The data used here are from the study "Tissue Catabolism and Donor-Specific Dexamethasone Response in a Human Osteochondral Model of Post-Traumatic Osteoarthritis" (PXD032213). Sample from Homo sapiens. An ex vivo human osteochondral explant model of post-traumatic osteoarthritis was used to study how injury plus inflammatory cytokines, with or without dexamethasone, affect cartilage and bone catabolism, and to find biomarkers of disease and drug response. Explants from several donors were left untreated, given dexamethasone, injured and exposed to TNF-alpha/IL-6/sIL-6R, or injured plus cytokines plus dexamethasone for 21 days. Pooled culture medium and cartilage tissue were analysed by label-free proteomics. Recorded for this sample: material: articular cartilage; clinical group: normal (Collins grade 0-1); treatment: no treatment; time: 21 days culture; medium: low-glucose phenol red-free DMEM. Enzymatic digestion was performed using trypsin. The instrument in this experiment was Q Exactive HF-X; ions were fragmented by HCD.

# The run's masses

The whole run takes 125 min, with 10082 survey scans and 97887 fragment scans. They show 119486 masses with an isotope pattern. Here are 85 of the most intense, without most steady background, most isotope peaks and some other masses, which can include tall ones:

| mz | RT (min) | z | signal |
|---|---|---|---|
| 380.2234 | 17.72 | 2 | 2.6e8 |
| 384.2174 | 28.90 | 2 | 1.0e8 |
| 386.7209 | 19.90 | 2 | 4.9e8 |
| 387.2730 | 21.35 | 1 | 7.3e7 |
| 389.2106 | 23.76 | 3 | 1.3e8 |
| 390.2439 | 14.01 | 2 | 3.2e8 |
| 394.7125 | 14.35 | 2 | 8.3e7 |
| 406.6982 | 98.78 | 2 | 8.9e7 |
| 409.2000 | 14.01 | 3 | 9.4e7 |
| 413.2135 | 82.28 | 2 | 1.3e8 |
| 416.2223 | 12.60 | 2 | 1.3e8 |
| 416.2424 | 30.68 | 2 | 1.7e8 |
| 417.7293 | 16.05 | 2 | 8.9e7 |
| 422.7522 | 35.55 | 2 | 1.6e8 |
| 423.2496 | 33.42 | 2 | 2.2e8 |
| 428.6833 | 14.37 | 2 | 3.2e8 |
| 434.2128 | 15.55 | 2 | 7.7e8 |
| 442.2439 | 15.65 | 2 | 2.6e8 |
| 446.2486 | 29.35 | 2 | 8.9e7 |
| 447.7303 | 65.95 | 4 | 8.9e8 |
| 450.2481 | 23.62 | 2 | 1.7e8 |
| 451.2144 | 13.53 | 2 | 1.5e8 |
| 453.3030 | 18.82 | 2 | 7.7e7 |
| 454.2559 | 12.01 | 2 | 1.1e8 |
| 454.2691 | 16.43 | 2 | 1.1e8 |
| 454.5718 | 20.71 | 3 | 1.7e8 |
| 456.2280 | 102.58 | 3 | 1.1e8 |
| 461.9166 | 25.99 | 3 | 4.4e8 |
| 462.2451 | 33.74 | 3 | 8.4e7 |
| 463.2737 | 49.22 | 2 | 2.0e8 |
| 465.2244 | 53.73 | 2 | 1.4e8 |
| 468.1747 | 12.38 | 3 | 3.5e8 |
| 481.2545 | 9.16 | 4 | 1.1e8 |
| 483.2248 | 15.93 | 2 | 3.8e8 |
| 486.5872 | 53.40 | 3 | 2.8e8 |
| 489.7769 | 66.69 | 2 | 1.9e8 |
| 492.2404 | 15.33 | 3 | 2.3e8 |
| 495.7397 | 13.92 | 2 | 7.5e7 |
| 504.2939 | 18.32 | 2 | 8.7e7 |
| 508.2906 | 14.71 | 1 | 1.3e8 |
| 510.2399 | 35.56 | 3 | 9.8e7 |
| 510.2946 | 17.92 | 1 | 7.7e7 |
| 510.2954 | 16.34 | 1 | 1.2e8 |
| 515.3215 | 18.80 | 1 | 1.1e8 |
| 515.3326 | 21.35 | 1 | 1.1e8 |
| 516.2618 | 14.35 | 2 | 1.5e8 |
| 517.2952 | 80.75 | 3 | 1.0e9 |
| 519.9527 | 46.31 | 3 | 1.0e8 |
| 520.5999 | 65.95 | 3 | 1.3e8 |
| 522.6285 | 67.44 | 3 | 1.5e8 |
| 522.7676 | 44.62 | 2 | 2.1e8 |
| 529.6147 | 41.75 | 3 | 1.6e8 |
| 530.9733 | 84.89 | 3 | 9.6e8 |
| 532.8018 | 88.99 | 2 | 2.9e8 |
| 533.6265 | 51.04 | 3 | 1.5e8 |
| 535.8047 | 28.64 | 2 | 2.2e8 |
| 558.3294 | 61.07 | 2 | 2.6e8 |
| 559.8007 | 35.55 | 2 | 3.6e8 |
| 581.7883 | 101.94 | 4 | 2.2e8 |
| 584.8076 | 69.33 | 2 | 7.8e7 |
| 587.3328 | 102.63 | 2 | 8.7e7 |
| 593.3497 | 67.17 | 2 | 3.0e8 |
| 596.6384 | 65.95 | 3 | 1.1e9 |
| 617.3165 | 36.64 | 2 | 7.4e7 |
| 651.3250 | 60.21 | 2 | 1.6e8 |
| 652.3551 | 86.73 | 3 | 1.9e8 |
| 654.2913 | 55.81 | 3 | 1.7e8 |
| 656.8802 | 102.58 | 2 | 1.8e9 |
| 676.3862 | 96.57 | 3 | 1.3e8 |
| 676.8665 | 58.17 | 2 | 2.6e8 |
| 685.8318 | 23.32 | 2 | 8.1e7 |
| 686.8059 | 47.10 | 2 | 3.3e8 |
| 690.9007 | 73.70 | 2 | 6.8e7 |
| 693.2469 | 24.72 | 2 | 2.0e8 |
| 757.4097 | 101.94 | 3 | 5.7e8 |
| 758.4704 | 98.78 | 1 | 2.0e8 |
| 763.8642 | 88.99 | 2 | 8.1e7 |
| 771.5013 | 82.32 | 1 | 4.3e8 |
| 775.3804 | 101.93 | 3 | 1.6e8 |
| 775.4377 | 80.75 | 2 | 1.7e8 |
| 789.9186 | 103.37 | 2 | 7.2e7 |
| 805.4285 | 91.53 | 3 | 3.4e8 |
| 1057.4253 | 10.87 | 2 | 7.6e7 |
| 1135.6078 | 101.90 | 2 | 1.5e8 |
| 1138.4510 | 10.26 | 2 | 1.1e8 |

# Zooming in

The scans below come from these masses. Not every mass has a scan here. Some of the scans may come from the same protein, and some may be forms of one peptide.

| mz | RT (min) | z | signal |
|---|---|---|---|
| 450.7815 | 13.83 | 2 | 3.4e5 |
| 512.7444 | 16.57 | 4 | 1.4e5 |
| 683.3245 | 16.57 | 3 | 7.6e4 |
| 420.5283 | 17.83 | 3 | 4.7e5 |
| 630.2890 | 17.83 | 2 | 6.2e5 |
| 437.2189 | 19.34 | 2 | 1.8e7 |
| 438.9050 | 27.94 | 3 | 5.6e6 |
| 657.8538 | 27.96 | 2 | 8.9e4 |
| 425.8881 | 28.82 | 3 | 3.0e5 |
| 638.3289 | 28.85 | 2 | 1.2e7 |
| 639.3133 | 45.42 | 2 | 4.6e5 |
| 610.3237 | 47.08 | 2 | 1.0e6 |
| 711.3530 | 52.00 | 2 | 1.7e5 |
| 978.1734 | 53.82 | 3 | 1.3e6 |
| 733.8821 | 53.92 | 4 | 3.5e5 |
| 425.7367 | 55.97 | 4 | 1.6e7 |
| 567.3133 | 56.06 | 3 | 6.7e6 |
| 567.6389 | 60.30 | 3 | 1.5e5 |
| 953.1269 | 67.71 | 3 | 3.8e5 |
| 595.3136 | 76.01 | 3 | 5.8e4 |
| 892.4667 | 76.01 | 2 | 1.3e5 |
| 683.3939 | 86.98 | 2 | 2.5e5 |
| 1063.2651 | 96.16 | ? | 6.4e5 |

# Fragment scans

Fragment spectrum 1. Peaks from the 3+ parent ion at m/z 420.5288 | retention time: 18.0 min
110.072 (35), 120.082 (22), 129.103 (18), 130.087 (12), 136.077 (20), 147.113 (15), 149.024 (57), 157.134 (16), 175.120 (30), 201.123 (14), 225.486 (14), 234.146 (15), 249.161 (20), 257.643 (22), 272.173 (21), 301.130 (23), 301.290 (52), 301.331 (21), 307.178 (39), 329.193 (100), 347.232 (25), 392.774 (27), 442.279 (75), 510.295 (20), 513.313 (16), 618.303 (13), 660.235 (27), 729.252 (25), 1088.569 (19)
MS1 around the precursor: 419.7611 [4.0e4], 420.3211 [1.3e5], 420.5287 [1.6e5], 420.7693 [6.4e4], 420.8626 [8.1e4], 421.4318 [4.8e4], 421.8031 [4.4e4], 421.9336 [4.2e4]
Peak annotations:
- y1 +R, 175.120
- y2 +P, 272.173
- y3 +G, 329.193
- y4 +I, 442.279
- y5 +A, 513.313
- b2 +HY, 301.130
- b5 +DED, 660.235
- b6-H2O, 729.252
- imm H, 110.072
- imm Y, 136.077
Proposed peptides:
- HYDEDSAIGPR - near certain, 99%
Source protein: Augurin (ECRG4, Q9H1Z8)

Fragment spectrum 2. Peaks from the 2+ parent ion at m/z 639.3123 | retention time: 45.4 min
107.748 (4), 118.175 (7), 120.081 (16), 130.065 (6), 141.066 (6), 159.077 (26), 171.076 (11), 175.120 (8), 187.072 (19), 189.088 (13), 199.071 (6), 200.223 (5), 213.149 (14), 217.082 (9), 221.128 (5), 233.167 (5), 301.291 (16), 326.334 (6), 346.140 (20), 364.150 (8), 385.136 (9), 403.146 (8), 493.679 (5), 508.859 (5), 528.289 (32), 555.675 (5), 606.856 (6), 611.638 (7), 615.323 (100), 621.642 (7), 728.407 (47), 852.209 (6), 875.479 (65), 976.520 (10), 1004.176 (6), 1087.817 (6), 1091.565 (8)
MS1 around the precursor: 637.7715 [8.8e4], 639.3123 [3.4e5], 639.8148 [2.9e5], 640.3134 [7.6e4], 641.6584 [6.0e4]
Peak annotations:
- y1 +R, 175.120
- y4 +PQQ, 528.289
- y5 +S, 615.323
- y6 +I, 728.407
- y7 +F, 875.479
- y8 +T, 976.520
- y9 +N(deam), 1091.565
- b2 +N(deam)A, 187.072
- b4 +N(deam)T, 403.146
- b4-H2O, 385.136
- a2, 159.077
- internal-N(deam)T-CO, 189.088
- internal-N(deam)T-H2O, 199.071
- internal-N(deam)T, 217.082
- internal-N(deam)TF-H2O, 346.140
- internal-N(deam)TF, 364.150
- imm F, 120.081
Proposed peptides:
- N(deam)AN(deam)TFISPQQR - near certain, 98%
Source protein: Matrix Gla protein (MGP, P08493)

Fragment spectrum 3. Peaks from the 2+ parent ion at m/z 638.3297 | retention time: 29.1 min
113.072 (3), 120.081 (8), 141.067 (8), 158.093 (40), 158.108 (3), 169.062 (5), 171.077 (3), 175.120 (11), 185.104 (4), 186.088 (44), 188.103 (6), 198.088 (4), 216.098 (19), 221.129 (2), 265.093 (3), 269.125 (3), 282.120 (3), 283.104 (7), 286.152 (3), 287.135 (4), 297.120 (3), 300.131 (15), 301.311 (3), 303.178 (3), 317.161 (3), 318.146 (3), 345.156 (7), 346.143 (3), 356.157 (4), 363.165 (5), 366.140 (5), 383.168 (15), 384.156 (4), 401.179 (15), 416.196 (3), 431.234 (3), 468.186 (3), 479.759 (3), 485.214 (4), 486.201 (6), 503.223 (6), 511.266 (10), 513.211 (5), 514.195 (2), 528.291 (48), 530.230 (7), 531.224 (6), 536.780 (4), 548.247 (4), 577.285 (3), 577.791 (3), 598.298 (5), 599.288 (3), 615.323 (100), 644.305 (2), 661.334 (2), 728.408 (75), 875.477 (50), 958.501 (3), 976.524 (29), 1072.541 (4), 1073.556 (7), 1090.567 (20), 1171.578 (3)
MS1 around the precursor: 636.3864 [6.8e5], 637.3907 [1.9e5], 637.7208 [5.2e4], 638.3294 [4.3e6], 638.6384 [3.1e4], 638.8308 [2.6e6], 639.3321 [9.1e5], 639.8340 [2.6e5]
Relative to scan 2, this peptide measures about 1.97 Da lighter. The peaks in common include scan 2's y1, y4, y5, y6, y7 and y8. Shifted by that mass: scan 2's b4 to 401.179.
Peak annotations:
- y1 +R, 175.120
- y2 +Q, 303.178
- y3 +Q, 431.234
- y4 +P, 528.291
- y5 +S, 615.323
- y6 +I, 728.408
- y7 +F, 875.477
- y8 +T, 976.524
- y9 +N, 1090.567
- b2 +NA, 186.088
- b3 +N, 300.131
- b4 +T, 401.179
- b5 +F, 548.247
- b6 +I, 661.334
- y2-NH3, 286.152
- y4-NH3, 511.266
- y5-NH3, 598.298
- y8-H2O++, 479.759
- y9-H2O++, 536.780
- b2-NH3, 169.062
- b3-H2O, 282.120
- b3-NH3, 283.104
- b4-H2O, 383.168
- b4-NH3, 384.156
- b5-NH3, 531.224
- b6-NH3, 644.305
- a2, 158.093
- internal-NT-CO, 188.103
- internal-NT-H2O, 198.088
- internal-NT, 216.098
- internal-ANT-H2O, 269.125
- internal-ANT, 287.135
- internal-NTF-H2O, 345.156
- internal-NTF, 363.165
- imm F, 120.081
Proposed peptides:
- NANTFISPQQR - near certain, 99%
Source protein: Matrix Gla protein (MGP, P08493)

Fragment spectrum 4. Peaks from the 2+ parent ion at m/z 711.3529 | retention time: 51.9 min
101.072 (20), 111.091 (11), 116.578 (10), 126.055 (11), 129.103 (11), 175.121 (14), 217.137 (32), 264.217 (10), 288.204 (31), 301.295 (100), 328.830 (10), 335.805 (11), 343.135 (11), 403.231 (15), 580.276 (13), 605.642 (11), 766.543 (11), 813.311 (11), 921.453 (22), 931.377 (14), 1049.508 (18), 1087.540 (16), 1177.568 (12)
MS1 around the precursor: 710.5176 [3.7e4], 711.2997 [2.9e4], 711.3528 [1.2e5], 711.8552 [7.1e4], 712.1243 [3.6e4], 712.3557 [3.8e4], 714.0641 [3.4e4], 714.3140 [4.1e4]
Peak annotations:
- y1 +R, 175.121
- y2 +L, 288.204
- y3 +D, 403.231
- y8, 921.453
- y9 +Q, 1049.508
- y10 +Q, 1177.568
- y10-H2O++, 580.276
- a2, 217.137
- imm Q, 101.072
Proposed peptides:
- MLQQSTC(cam)GLDLR - near certain, 99%
Source protein: Sushi repeat-containing protein SRPX2 (SRPX2, O60687)

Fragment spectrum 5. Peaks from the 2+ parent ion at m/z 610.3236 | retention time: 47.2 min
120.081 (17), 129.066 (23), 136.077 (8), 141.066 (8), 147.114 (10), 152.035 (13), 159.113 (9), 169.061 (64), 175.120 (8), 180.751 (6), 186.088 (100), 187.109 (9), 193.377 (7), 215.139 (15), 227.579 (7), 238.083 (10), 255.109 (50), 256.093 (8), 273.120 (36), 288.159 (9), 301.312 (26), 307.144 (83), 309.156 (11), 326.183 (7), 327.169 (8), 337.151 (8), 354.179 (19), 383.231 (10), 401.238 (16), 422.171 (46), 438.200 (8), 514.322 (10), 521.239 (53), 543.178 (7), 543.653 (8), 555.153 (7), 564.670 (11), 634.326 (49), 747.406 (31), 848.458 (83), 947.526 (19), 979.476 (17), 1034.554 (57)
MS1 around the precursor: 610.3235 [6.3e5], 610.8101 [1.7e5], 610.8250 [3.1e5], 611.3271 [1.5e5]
Peak annotations:
- y1 +K, 147.114
- y2 +C(cam), 307.144
- y3 +D, 422.171
- y4 +V, 521.239
- y5 +I, 634.326
- y6 +L, 747.406
- y7 +T, 848.458
- y8 +V, 947.526
- y9 +S, 1034.554
- b2 +GQ, 186.088
- b3 +S, 273.120
- y5-NH3++, 309.156
- b2-NH3, 169.061
- b3-H2O, 255.109
- b3-NH3, 256.093
- b4-H2O, 354.179
- internal-SV-CO, 159.113
- internal-SV, 187.109
- internal-TL, 215.139
- internal-SVT, 288.159
- internal-SVTL, 401.238
Proposed peptides:
- GQSVTLIVDC(cam)K - near certain, 99%
Source protein: Collagen alpha-2(XI) chain (COL11A2, P13942)

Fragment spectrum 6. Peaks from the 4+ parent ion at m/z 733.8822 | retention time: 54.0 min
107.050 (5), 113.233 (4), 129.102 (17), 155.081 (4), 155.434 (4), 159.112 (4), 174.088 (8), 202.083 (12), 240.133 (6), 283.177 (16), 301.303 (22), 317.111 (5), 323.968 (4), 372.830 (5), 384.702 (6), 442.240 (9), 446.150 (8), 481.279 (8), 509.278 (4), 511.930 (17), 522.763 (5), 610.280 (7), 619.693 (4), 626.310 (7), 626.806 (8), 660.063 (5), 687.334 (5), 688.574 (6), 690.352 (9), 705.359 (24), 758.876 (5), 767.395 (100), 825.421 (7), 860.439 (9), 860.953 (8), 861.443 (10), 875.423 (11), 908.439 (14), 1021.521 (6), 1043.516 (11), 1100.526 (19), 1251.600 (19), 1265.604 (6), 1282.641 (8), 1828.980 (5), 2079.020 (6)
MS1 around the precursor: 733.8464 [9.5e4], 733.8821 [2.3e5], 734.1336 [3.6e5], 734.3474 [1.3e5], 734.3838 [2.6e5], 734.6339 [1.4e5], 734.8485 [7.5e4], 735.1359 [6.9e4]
Peak annotations:
- y4, 442.240
- y8++, 384.702
- y9 +G, 825.421
- y13, 1251.600
- y13++, 626.310
- y14++ +K, 690.352
- y16++ +PG, 767.395
- y16+++, 511.930
- y18++ +SV, 860.439
- b2 +GP, 155.081
- b8, 705.359
- b10 +P(ox)G, 875.423
- b12 +PA, 1043.516
- b13 +G, 1100.526
- y16-NH3++, 758.876
- b8-H2O, 687.334
- b15-H2O, 1282.641
- a3, 240.133
- internal-PGK, 283.177
- y13++ iso1, 626.806
Proposed peptides:
- GPP(ox)GPP(ox)GIP(ox)GPAGISVPGKP(ox)GQQGPTGAP(ox)GPR - long shot, 35%
- something unlisted - likely, 65%
Source protein: Collagen alpha-1(X) chain (COL10A1, Q03692), if the peptide is right

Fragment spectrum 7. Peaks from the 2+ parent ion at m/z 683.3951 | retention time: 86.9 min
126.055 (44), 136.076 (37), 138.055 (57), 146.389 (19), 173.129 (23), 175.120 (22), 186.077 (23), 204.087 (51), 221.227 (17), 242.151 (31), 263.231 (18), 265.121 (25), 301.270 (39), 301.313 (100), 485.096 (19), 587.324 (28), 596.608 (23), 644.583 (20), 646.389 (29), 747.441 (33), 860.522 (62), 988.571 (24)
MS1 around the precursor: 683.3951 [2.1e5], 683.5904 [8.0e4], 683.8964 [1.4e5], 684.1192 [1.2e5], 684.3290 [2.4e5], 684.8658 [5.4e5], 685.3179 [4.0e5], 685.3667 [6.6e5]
Peak annotations:
- y1 +R, 175.120
- y6, 646.389
- y7 +T, 747.441
- y8 +L, 860.522
- y9 +Q, 988.571
- b2 +YT, 265.121
- imm Y, 136.076
Proposed peptides:
- YTIQLTTLSGLR - near certain, 99%
Source protein: Sushi, nidogen and EGF-like domain-containing protein 1 (SNED1, Q8TER0)

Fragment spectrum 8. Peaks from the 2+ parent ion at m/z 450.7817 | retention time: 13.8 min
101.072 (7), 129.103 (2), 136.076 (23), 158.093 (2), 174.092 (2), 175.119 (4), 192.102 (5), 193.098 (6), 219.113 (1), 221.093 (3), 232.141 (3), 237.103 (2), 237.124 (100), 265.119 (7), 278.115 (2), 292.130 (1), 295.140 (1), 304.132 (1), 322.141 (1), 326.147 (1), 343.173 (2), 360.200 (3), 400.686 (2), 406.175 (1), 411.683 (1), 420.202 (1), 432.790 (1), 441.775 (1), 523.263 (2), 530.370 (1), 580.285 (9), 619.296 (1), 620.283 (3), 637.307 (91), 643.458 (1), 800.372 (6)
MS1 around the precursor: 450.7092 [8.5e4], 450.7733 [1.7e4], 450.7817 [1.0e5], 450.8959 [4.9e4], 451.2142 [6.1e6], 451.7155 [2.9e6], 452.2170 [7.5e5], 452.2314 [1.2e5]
Peak annotations:
- y5, 530.370
- y6 +L, 643.458
- y1-H2O, 129.103
- a1, 101.072
- precursor-H2O++, 441.775
Proposed peptides:
- QELAAIKK - toss-up, 55%
- something unlisted - toss-up, 45%
Source protein: Collagen alpha-1(XII) chain (COL12A1, Q99715), if the peptide is right

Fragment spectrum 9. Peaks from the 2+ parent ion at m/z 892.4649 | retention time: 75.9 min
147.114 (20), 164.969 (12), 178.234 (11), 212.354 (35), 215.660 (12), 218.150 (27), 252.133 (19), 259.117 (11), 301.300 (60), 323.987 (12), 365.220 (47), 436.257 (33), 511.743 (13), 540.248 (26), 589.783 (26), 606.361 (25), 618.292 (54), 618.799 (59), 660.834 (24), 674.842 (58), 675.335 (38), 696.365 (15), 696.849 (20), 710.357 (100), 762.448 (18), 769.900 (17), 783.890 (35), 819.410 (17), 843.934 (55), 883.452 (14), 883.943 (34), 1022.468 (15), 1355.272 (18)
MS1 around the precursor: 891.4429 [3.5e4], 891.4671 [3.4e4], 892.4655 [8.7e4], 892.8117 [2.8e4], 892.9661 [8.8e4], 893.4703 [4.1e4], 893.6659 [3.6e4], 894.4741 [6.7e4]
Peak annotations:
- y1 +K, 147.114
- y2 +A, 218.150
- y3 +F, 365.220
- y4 +A, 436.257
- y6 +GL, 606.361
- y8 +GV, 762.448
- y17++, 843.934
- b3 +PPG, 252.133
- b10, 1022.468
- b10++, 511.743
- b11++ +G, 540.248
- b12++ +V, 589.783
- b13++ +G, 618.292
- b14++ +L, 674.842
- b15++ +A, 710.357
- b16++ +F, 783.890
- b17++ +A, 819.410
- precursor-H2O++, 883.452
- precursor-NH3++, 883.943
- b13++ iso1, 618.799
Proposed peptides:
- PPGYSGPTHQGVGLAFAK - near certain, 99%
Source protein: Cartilage oligomeric matrix protein (COMP, P49747)

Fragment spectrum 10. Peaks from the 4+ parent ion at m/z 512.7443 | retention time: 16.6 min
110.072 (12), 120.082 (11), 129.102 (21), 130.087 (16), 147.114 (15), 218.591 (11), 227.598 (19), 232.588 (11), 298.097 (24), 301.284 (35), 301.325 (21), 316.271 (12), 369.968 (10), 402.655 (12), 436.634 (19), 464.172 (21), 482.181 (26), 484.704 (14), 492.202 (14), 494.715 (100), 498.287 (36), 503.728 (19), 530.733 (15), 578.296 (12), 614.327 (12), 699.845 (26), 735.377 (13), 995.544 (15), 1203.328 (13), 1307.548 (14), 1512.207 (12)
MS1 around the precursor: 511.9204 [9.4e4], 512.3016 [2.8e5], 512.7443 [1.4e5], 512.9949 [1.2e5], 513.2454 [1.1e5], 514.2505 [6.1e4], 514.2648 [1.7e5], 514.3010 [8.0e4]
Peak annotations:
- y1 +K, 147.114
- y9, 995.544
- y9++, 498.287
- y10++ +C(cam), 578.296
- y13++ +GDA, 699.845
- b2 +HC(cam), 298.097
- b4 +PS, 482.181
- y1-H2O, 129.102
- y1-NH3, 130.087
- b4-H2O, 464.172
- b4-H2O++, 232.588
- b8-H2O++, 402.655
- imm H, 110.072
Proposed peptides:
- HC(cam)PSPAGDAC(cam)PGRPLEAQK - very likely, 90%
Source protein: Cartilage intermediate layer protein 2 (CILP2, Q8IUL8)

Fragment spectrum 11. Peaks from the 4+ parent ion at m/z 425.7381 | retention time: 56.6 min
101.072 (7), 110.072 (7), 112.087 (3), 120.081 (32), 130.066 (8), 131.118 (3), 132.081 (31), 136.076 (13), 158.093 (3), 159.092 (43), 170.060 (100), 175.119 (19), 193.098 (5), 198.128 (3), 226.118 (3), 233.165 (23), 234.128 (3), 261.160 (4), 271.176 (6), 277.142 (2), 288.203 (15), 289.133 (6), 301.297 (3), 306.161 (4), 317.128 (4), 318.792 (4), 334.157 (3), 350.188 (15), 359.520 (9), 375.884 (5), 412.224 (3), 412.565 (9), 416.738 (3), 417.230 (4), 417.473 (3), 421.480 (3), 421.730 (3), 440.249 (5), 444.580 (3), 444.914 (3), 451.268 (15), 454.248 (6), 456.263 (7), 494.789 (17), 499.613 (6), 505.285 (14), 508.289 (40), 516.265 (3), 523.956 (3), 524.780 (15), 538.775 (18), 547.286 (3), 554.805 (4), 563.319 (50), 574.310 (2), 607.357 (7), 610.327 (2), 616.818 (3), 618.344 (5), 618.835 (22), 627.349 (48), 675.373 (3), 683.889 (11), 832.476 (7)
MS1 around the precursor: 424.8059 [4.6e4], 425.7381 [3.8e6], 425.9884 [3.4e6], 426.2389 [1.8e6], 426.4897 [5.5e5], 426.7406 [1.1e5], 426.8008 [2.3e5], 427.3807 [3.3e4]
Peak annotations:
- y1 +R, 175.119
- y2 +I, 288.203
- y3 +Y, 451.268
- y4 +G, 508.289
- y5 +V, 607.357
- y7 +PQ, 832.476
- y7++, 416.738
- y8++ +R, 494.789
- y9++ +H, 563.319
- y9+++, 375.884
- y10++ +Q, 627.349
- y11++ +L, 683.889
- y11+++, 456.263
- y12+++ +F, 505.285
- b2 +WF, 334.157
- b8++, 547.286
- b10+++ +VG, 417.230
- y1-NH3, 158.093
- y2-NH3, 271.176
- y9-NH3++, 554.805
- y10-NH3++, 618.835
- y11-NH3++, 675.373
- b8-NH3++, 538.775
- b10-NH3++, 616.818
- a2, 306.161
- precursor-NH3++++, 421.480
- internal-PQ, 226.118
- internal-FL-CO, 233.165
- internal-FL, 261.160
- imm Q, 101.072
- imm H, 110.072
- imm R-NH3, 112.087
- imm F, 120.081
- imm Y, 136.076
- imm W, 159.092
- precursor-NH3++++ iso1, 421.730
Proposed peptides:
- WFLQHRPQVGYIR - near certain, 99%
Source protein: Cartilage oligomeric matrix protein (COMP, P49747) (or a close relative)

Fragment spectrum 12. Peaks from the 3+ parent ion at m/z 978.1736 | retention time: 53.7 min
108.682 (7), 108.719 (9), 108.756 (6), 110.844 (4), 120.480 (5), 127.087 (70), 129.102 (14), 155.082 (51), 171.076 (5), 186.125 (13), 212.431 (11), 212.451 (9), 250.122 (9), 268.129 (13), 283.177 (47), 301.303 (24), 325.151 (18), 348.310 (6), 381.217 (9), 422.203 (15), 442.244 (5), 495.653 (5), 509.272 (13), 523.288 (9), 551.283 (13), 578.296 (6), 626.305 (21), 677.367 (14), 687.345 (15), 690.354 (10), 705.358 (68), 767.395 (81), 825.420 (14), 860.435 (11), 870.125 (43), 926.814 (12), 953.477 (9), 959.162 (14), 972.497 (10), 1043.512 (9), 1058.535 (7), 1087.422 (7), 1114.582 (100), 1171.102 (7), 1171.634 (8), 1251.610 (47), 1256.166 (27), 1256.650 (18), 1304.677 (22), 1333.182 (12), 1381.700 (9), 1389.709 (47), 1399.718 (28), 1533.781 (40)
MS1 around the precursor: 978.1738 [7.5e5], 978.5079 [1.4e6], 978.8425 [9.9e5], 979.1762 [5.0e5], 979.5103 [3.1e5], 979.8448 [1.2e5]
Peak annotations:
- y4, 442.244
- y9, 825.420
- y10 +Q, 953.477
- y13 +P(ox)GQ, 1251.610
- y13++, 626.305
- y14++ +K, 690.354
- y16 +PG, 1533.781
- y16++, 767.395
- y18++ +SV, 860.435
- y24++, 1114.582
- y25++ +I, 1171.102
- y27++ +P(ox)G, 1256.166
- y28++ +P, 1304.677
- y29++ +G, 1333.182
- y30++ +P(ox), 1389.709
- y30+++, 926.814
- y31+++ +P, 959.162
- b2 +GP, 155.082
- b3 +P(ox), 268.129
- b4 +G, 325.151
- b5 +P, 422.203
- b8 +P(ox)GI, 705.358
- b12, 1043.512
- b16, 1399.718
- b3-H2O, 250.122
- b8-H2O, 687.345
- b16-H2O, 1381.700
- a2, 127.087
- internal-P(ox)G, 171.076
- internal-GK, 186.125
- internal-PGK, 283.177
- internal-P(ox)GPAGI, 509.272
- internal-P(ox)GPP(ox)GI, 551.283
Proposed peptides:
- GPP(ox)GPP(ox)GIP(ox)GPAGISVPGKP(ox)GQQGPTGAP(ox)GPR - long shot, 35%
- something unlisted - likely, 65%
Source protein: Collagen alpha-1(X) chain (COL10A1, Q03692), if the peptide is right

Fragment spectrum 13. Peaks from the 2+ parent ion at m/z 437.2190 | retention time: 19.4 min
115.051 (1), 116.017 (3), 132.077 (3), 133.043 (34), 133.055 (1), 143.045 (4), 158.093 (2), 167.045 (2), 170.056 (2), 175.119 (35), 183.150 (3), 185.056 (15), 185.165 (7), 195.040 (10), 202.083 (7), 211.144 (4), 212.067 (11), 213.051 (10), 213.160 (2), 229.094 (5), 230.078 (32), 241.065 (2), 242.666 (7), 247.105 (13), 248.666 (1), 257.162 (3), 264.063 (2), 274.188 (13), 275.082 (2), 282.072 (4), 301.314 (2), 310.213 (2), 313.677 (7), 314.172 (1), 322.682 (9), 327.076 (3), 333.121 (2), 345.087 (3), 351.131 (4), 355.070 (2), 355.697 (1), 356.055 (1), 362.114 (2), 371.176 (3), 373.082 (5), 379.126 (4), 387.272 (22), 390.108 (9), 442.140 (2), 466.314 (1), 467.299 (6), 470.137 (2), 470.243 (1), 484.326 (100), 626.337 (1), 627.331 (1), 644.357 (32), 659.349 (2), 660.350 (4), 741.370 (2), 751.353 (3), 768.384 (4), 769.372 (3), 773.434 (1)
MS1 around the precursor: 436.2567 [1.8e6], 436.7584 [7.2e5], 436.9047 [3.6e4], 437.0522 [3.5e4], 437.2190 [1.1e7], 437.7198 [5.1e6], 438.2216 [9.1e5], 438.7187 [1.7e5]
Peak annotations:
- y1 +R, 175.119
- y2 +V, 274.188
- y3 +L, 387.272
- y4 +P, 484.326
- y4++, 242.666
- y5 +C(cam), 644.357
- y5++, 322.682
- b2 +DN, 230.078
- b3 +C(cam), 390.108
- y1-NH3, 158.093
- y2-NH3, 257.162
- y4-H2O, 466.314
- y4-NH3, 467.299
- y5-NH3, 627.331
- y5-NH3++, 314.172
- y6-NH3, 741.370
- b2-H2O, 212.067
- b2-NH3, 213.051
- b3-NH3, 373.082
- b4-NH3, 470.137
- a2, 202.083
- a3, 362.114
- internal-PL-CO, 183.150
- internal-LV-CO, 185.165
- internal-PL, 211.144
- internal-LV, 213.160
- internal-NC(cam), 275.082
- internal-PLV, 310.213
- internal-C(cam)PL, 371.176
- internal-C(cam)PLV, 470.243
- imm C(cam), 133.043
Proposed peptides:
- DNC(cam)PLVR - near certain, 99%
Source protein: Cartilage oligomeric matrix protein (COMP, P49747)

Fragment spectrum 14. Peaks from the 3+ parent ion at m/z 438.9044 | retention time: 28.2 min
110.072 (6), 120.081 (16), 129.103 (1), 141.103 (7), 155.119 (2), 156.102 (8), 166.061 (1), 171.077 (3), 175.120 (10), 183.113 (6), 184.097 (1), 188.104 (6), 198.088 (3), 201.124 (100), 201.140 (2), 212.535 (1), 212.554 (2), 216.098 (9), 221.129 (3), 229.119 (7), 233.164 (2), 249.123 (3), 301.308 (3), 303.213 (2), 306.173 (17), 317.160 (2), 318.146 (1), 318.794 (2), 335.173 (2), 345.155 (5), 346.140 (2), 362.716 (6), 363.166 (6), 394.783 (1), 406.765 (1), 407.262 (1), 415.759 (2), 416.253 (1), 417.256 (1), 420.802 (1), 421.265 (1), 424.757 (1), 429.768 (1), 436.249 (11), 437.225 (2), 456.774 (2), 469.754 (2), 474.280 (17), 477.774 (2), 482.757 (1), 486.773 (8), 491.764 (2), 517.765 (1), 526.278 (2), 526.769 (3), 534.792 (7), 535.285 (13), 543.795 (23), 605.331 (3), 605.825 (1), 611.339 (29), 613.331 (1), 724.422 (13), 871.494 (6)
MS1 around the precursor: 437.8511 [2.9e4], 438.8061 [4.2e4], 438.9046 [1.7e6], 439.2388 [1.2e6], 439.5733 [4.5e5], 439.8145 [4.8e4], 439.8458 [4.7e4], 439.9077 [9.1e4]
Peak annotations:
- y1 +R, 175.120
- y2 +K, 303.213
- y3 +N, 417.256
- y4 +G, 474.280
- y5 +H, 611.339
- y5++, 306.173
- y6 +I, 724.422
- y6++, 362.716
- y7 +F, 871.494
- y7++, 436.249
- y8++ +T, 486.773
- y9++ +N, 543.795
- b2 +DI, 229.119
- y8-H2O++, 477.774
- y9-H2O++, 534.792
- y9-NH3++, 535.285
- a2, 201.124
- internal-NT-CO, 188.104
- internal-NT-H2O, 198.088
- internal-NT, 216.098
- internal-TF-CO, 221.129
- internal-TF, 249.123
- internal-NTF-H2O, 345.155
- internal-NTF, 363.166
- internal-HGNK, 437.225
- imm H, 110.072
- imm F, 120.081
Proposed peptides:
- DINTFIHGNKR - near certain, 99%
Source protein: Angiogenin (ANG, P03950)

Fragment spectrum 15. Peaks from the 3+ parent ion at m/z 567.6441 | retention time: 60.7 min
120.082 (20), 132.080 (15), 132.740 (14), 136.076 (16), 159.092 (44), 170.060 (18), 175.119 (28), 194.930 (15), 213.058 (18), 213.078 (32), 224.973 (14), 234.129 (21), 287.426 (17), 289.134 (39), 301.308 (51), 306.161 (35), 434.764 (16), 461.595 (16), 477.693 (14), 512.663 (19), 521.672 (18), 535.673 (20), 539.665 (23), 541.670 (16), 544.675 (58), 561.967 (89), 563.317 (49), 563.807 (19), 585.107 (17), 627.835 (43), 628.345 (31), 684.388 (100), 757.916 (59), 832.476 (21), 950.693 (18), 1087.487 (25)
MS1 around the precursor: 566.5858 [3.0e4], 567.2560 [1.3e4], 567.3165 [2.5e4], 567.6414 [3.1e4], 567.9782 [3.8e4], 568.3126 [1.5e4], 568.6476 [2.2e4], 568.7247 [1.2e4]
Compared with scan 11, the neutral mass is about 0.99 Da heavier. Recurring here: scan 11's y1, y7 and y9++. Moved by the same mass, divided by the ion's charge: scan 11's y10++ to 627.835, y11++ to 684.388.
Peak annotations:
- y1 +R, 175.119
- y7, 832.476
- y9++ +HR, 563.317
- y10++ +Q(deam), 627.835
- y11++ +L, 684.388
- y12++ +F, 757.916
- a2, 306.161
- precursor-NH3+++, 561.967
- imm F, 120.082
- imm Y, 136.076
- imm W, 159.092
Proposed peptides:
- WFLQ(deam)HRPQVGYIR - very likely, 95%
Source protein: Cartilage oligomeric matrix protein (COMP, P49747) (or a close relative)

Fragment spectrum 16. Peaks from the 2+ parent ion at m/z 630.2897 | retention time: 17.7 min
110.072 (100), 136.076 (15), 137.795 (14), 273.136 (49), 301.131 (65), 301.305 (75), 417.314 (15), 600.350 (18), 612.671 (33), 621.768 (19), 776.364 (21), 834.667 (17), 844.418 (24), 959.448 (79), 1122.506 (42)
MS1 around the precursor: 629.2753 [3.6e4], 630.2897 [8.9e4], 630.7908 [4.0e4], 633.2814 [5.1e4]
Peak annotations:
- y6, 600.350
- y8 +ED, 844.418
- y9 +D, 959.448
- y10 +Y, 1122.506
- b2 +HY, 301.131
- a2, 273.136
- imm H, 110.072
- imm Y, 136.076
Proposed peptides:
- HYDEDSAIGPR - very likely, 90%
Source protein: Augurin (ECRG4, Q9H1Z8)

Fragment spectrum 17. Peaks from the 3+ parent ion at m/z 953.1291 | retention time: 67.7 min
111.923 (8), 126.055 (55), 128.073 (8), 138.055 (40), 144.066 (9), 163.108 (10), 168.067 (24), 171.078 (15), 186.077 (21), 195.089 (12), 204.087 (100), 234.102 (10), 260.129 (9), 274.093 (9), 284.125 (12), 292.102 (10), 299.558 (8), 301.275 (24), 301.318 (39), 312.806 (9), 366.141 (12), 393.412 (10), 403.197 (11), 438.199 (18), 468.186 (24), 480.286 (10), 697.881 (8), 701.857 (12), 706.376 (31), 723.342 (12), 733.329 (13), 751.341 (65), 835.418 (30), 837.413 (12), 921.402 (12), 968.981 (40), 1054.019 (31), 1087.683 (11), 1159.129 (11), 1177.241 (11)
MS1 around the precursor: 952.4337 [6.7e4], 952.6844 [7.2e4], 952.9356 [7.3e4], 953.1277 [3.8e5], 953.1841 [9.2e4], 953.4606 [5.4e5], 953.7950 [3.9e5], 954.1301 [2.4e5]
Peak annotations: nothing assigned
Proposed peptides: unidentified

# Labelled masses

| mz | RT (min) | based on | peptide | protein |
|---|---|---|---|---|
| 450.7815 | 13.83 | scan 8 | QELAAIKK (uncertain) | COL12A1, if the peptide is right |
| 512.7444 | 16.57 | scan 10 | HC(cam)PSPAGDAC(cam)PGRPLEAQK | CILP2 |
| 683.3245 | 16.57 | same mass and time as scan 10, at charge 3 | HC(cam)PSPAGDAC(cam)PGRPLEAQK | CILP2 |
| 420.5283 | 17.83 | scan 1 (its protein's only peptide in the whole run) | HYDEDSAIGPR | ECRG4 (rests on one peptide) |
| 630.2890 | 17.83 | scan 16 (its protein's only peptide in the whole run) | HYDEDSAIGPR | ECRG4 (rests on one peptide) |
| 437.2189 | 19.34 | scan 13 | DNC(cam)PLVR | COMP |
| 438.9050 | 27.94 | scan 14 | DINTFIHGNKR | ANG |
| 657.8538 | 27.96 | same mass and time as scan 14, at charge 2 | DINTFIHGNKR | ANG |
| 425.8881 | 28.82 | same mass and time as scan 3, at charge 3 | NANTFISPQQR | MGP |
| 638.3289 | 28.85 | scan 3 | NANTFISPQQR | MGP |
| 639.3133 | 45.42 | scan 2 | N(deam)AN(deam)TFISPQQR | MGP |
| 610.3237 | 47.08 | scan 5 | GQSVTLIVDC(cam)K | COL11A2 |
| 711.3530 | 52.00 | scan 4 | MLQQSTC(cam)GLDLR | SRPX2 |
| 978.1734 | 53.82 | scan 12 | GPP(ox)GPP(ox)GIP(ox)GPAGISVPGKP(ox)GQQGPTGAP(ox)GPR (only a guess) | COL10A1, if the peptide is right |
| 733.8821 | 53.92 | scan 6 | GPP(ox)GPP(ox)GIP(ox)GPAGISVPGKP(ox)GQQGPTGAP(ox)GPR (only a guess) | COL10A1, if the peptide is right |
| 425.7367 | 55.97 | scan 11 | WFLQHRPQVGYIR | COMP (or a close relative) |
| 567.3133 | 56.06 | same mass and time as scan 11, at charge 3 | WFLQHRPQVGYIR | COMP (or a close relative) |
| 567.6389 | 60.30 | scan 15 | WFLQ(deam)HRPQVGYIR | COMP (or a close relative) |
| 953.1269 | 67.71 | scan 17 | unlabelled | - |
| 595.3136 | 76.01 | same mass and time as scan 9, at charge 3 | PPGYSGPTHQGVGLAFAK | COMP |
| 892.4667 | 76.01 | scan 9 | PPGYSGPTHQGVGLAFAK | COMP |
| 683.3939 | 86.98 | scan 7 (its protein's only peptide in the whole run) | YTIQLTTLSGLR | SNED1 (rests on one peptide) |
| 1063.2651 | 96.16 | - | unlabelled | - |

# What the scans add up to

- Scans 9, 11, 13 and 15: 3 peptides of Cartilage oligomeric matrix protein (COMP, P49747). These scans cover residues 155-172, 326-332 and 684-696 of its 757 residues. 1 of the peptides could also come from a close relative.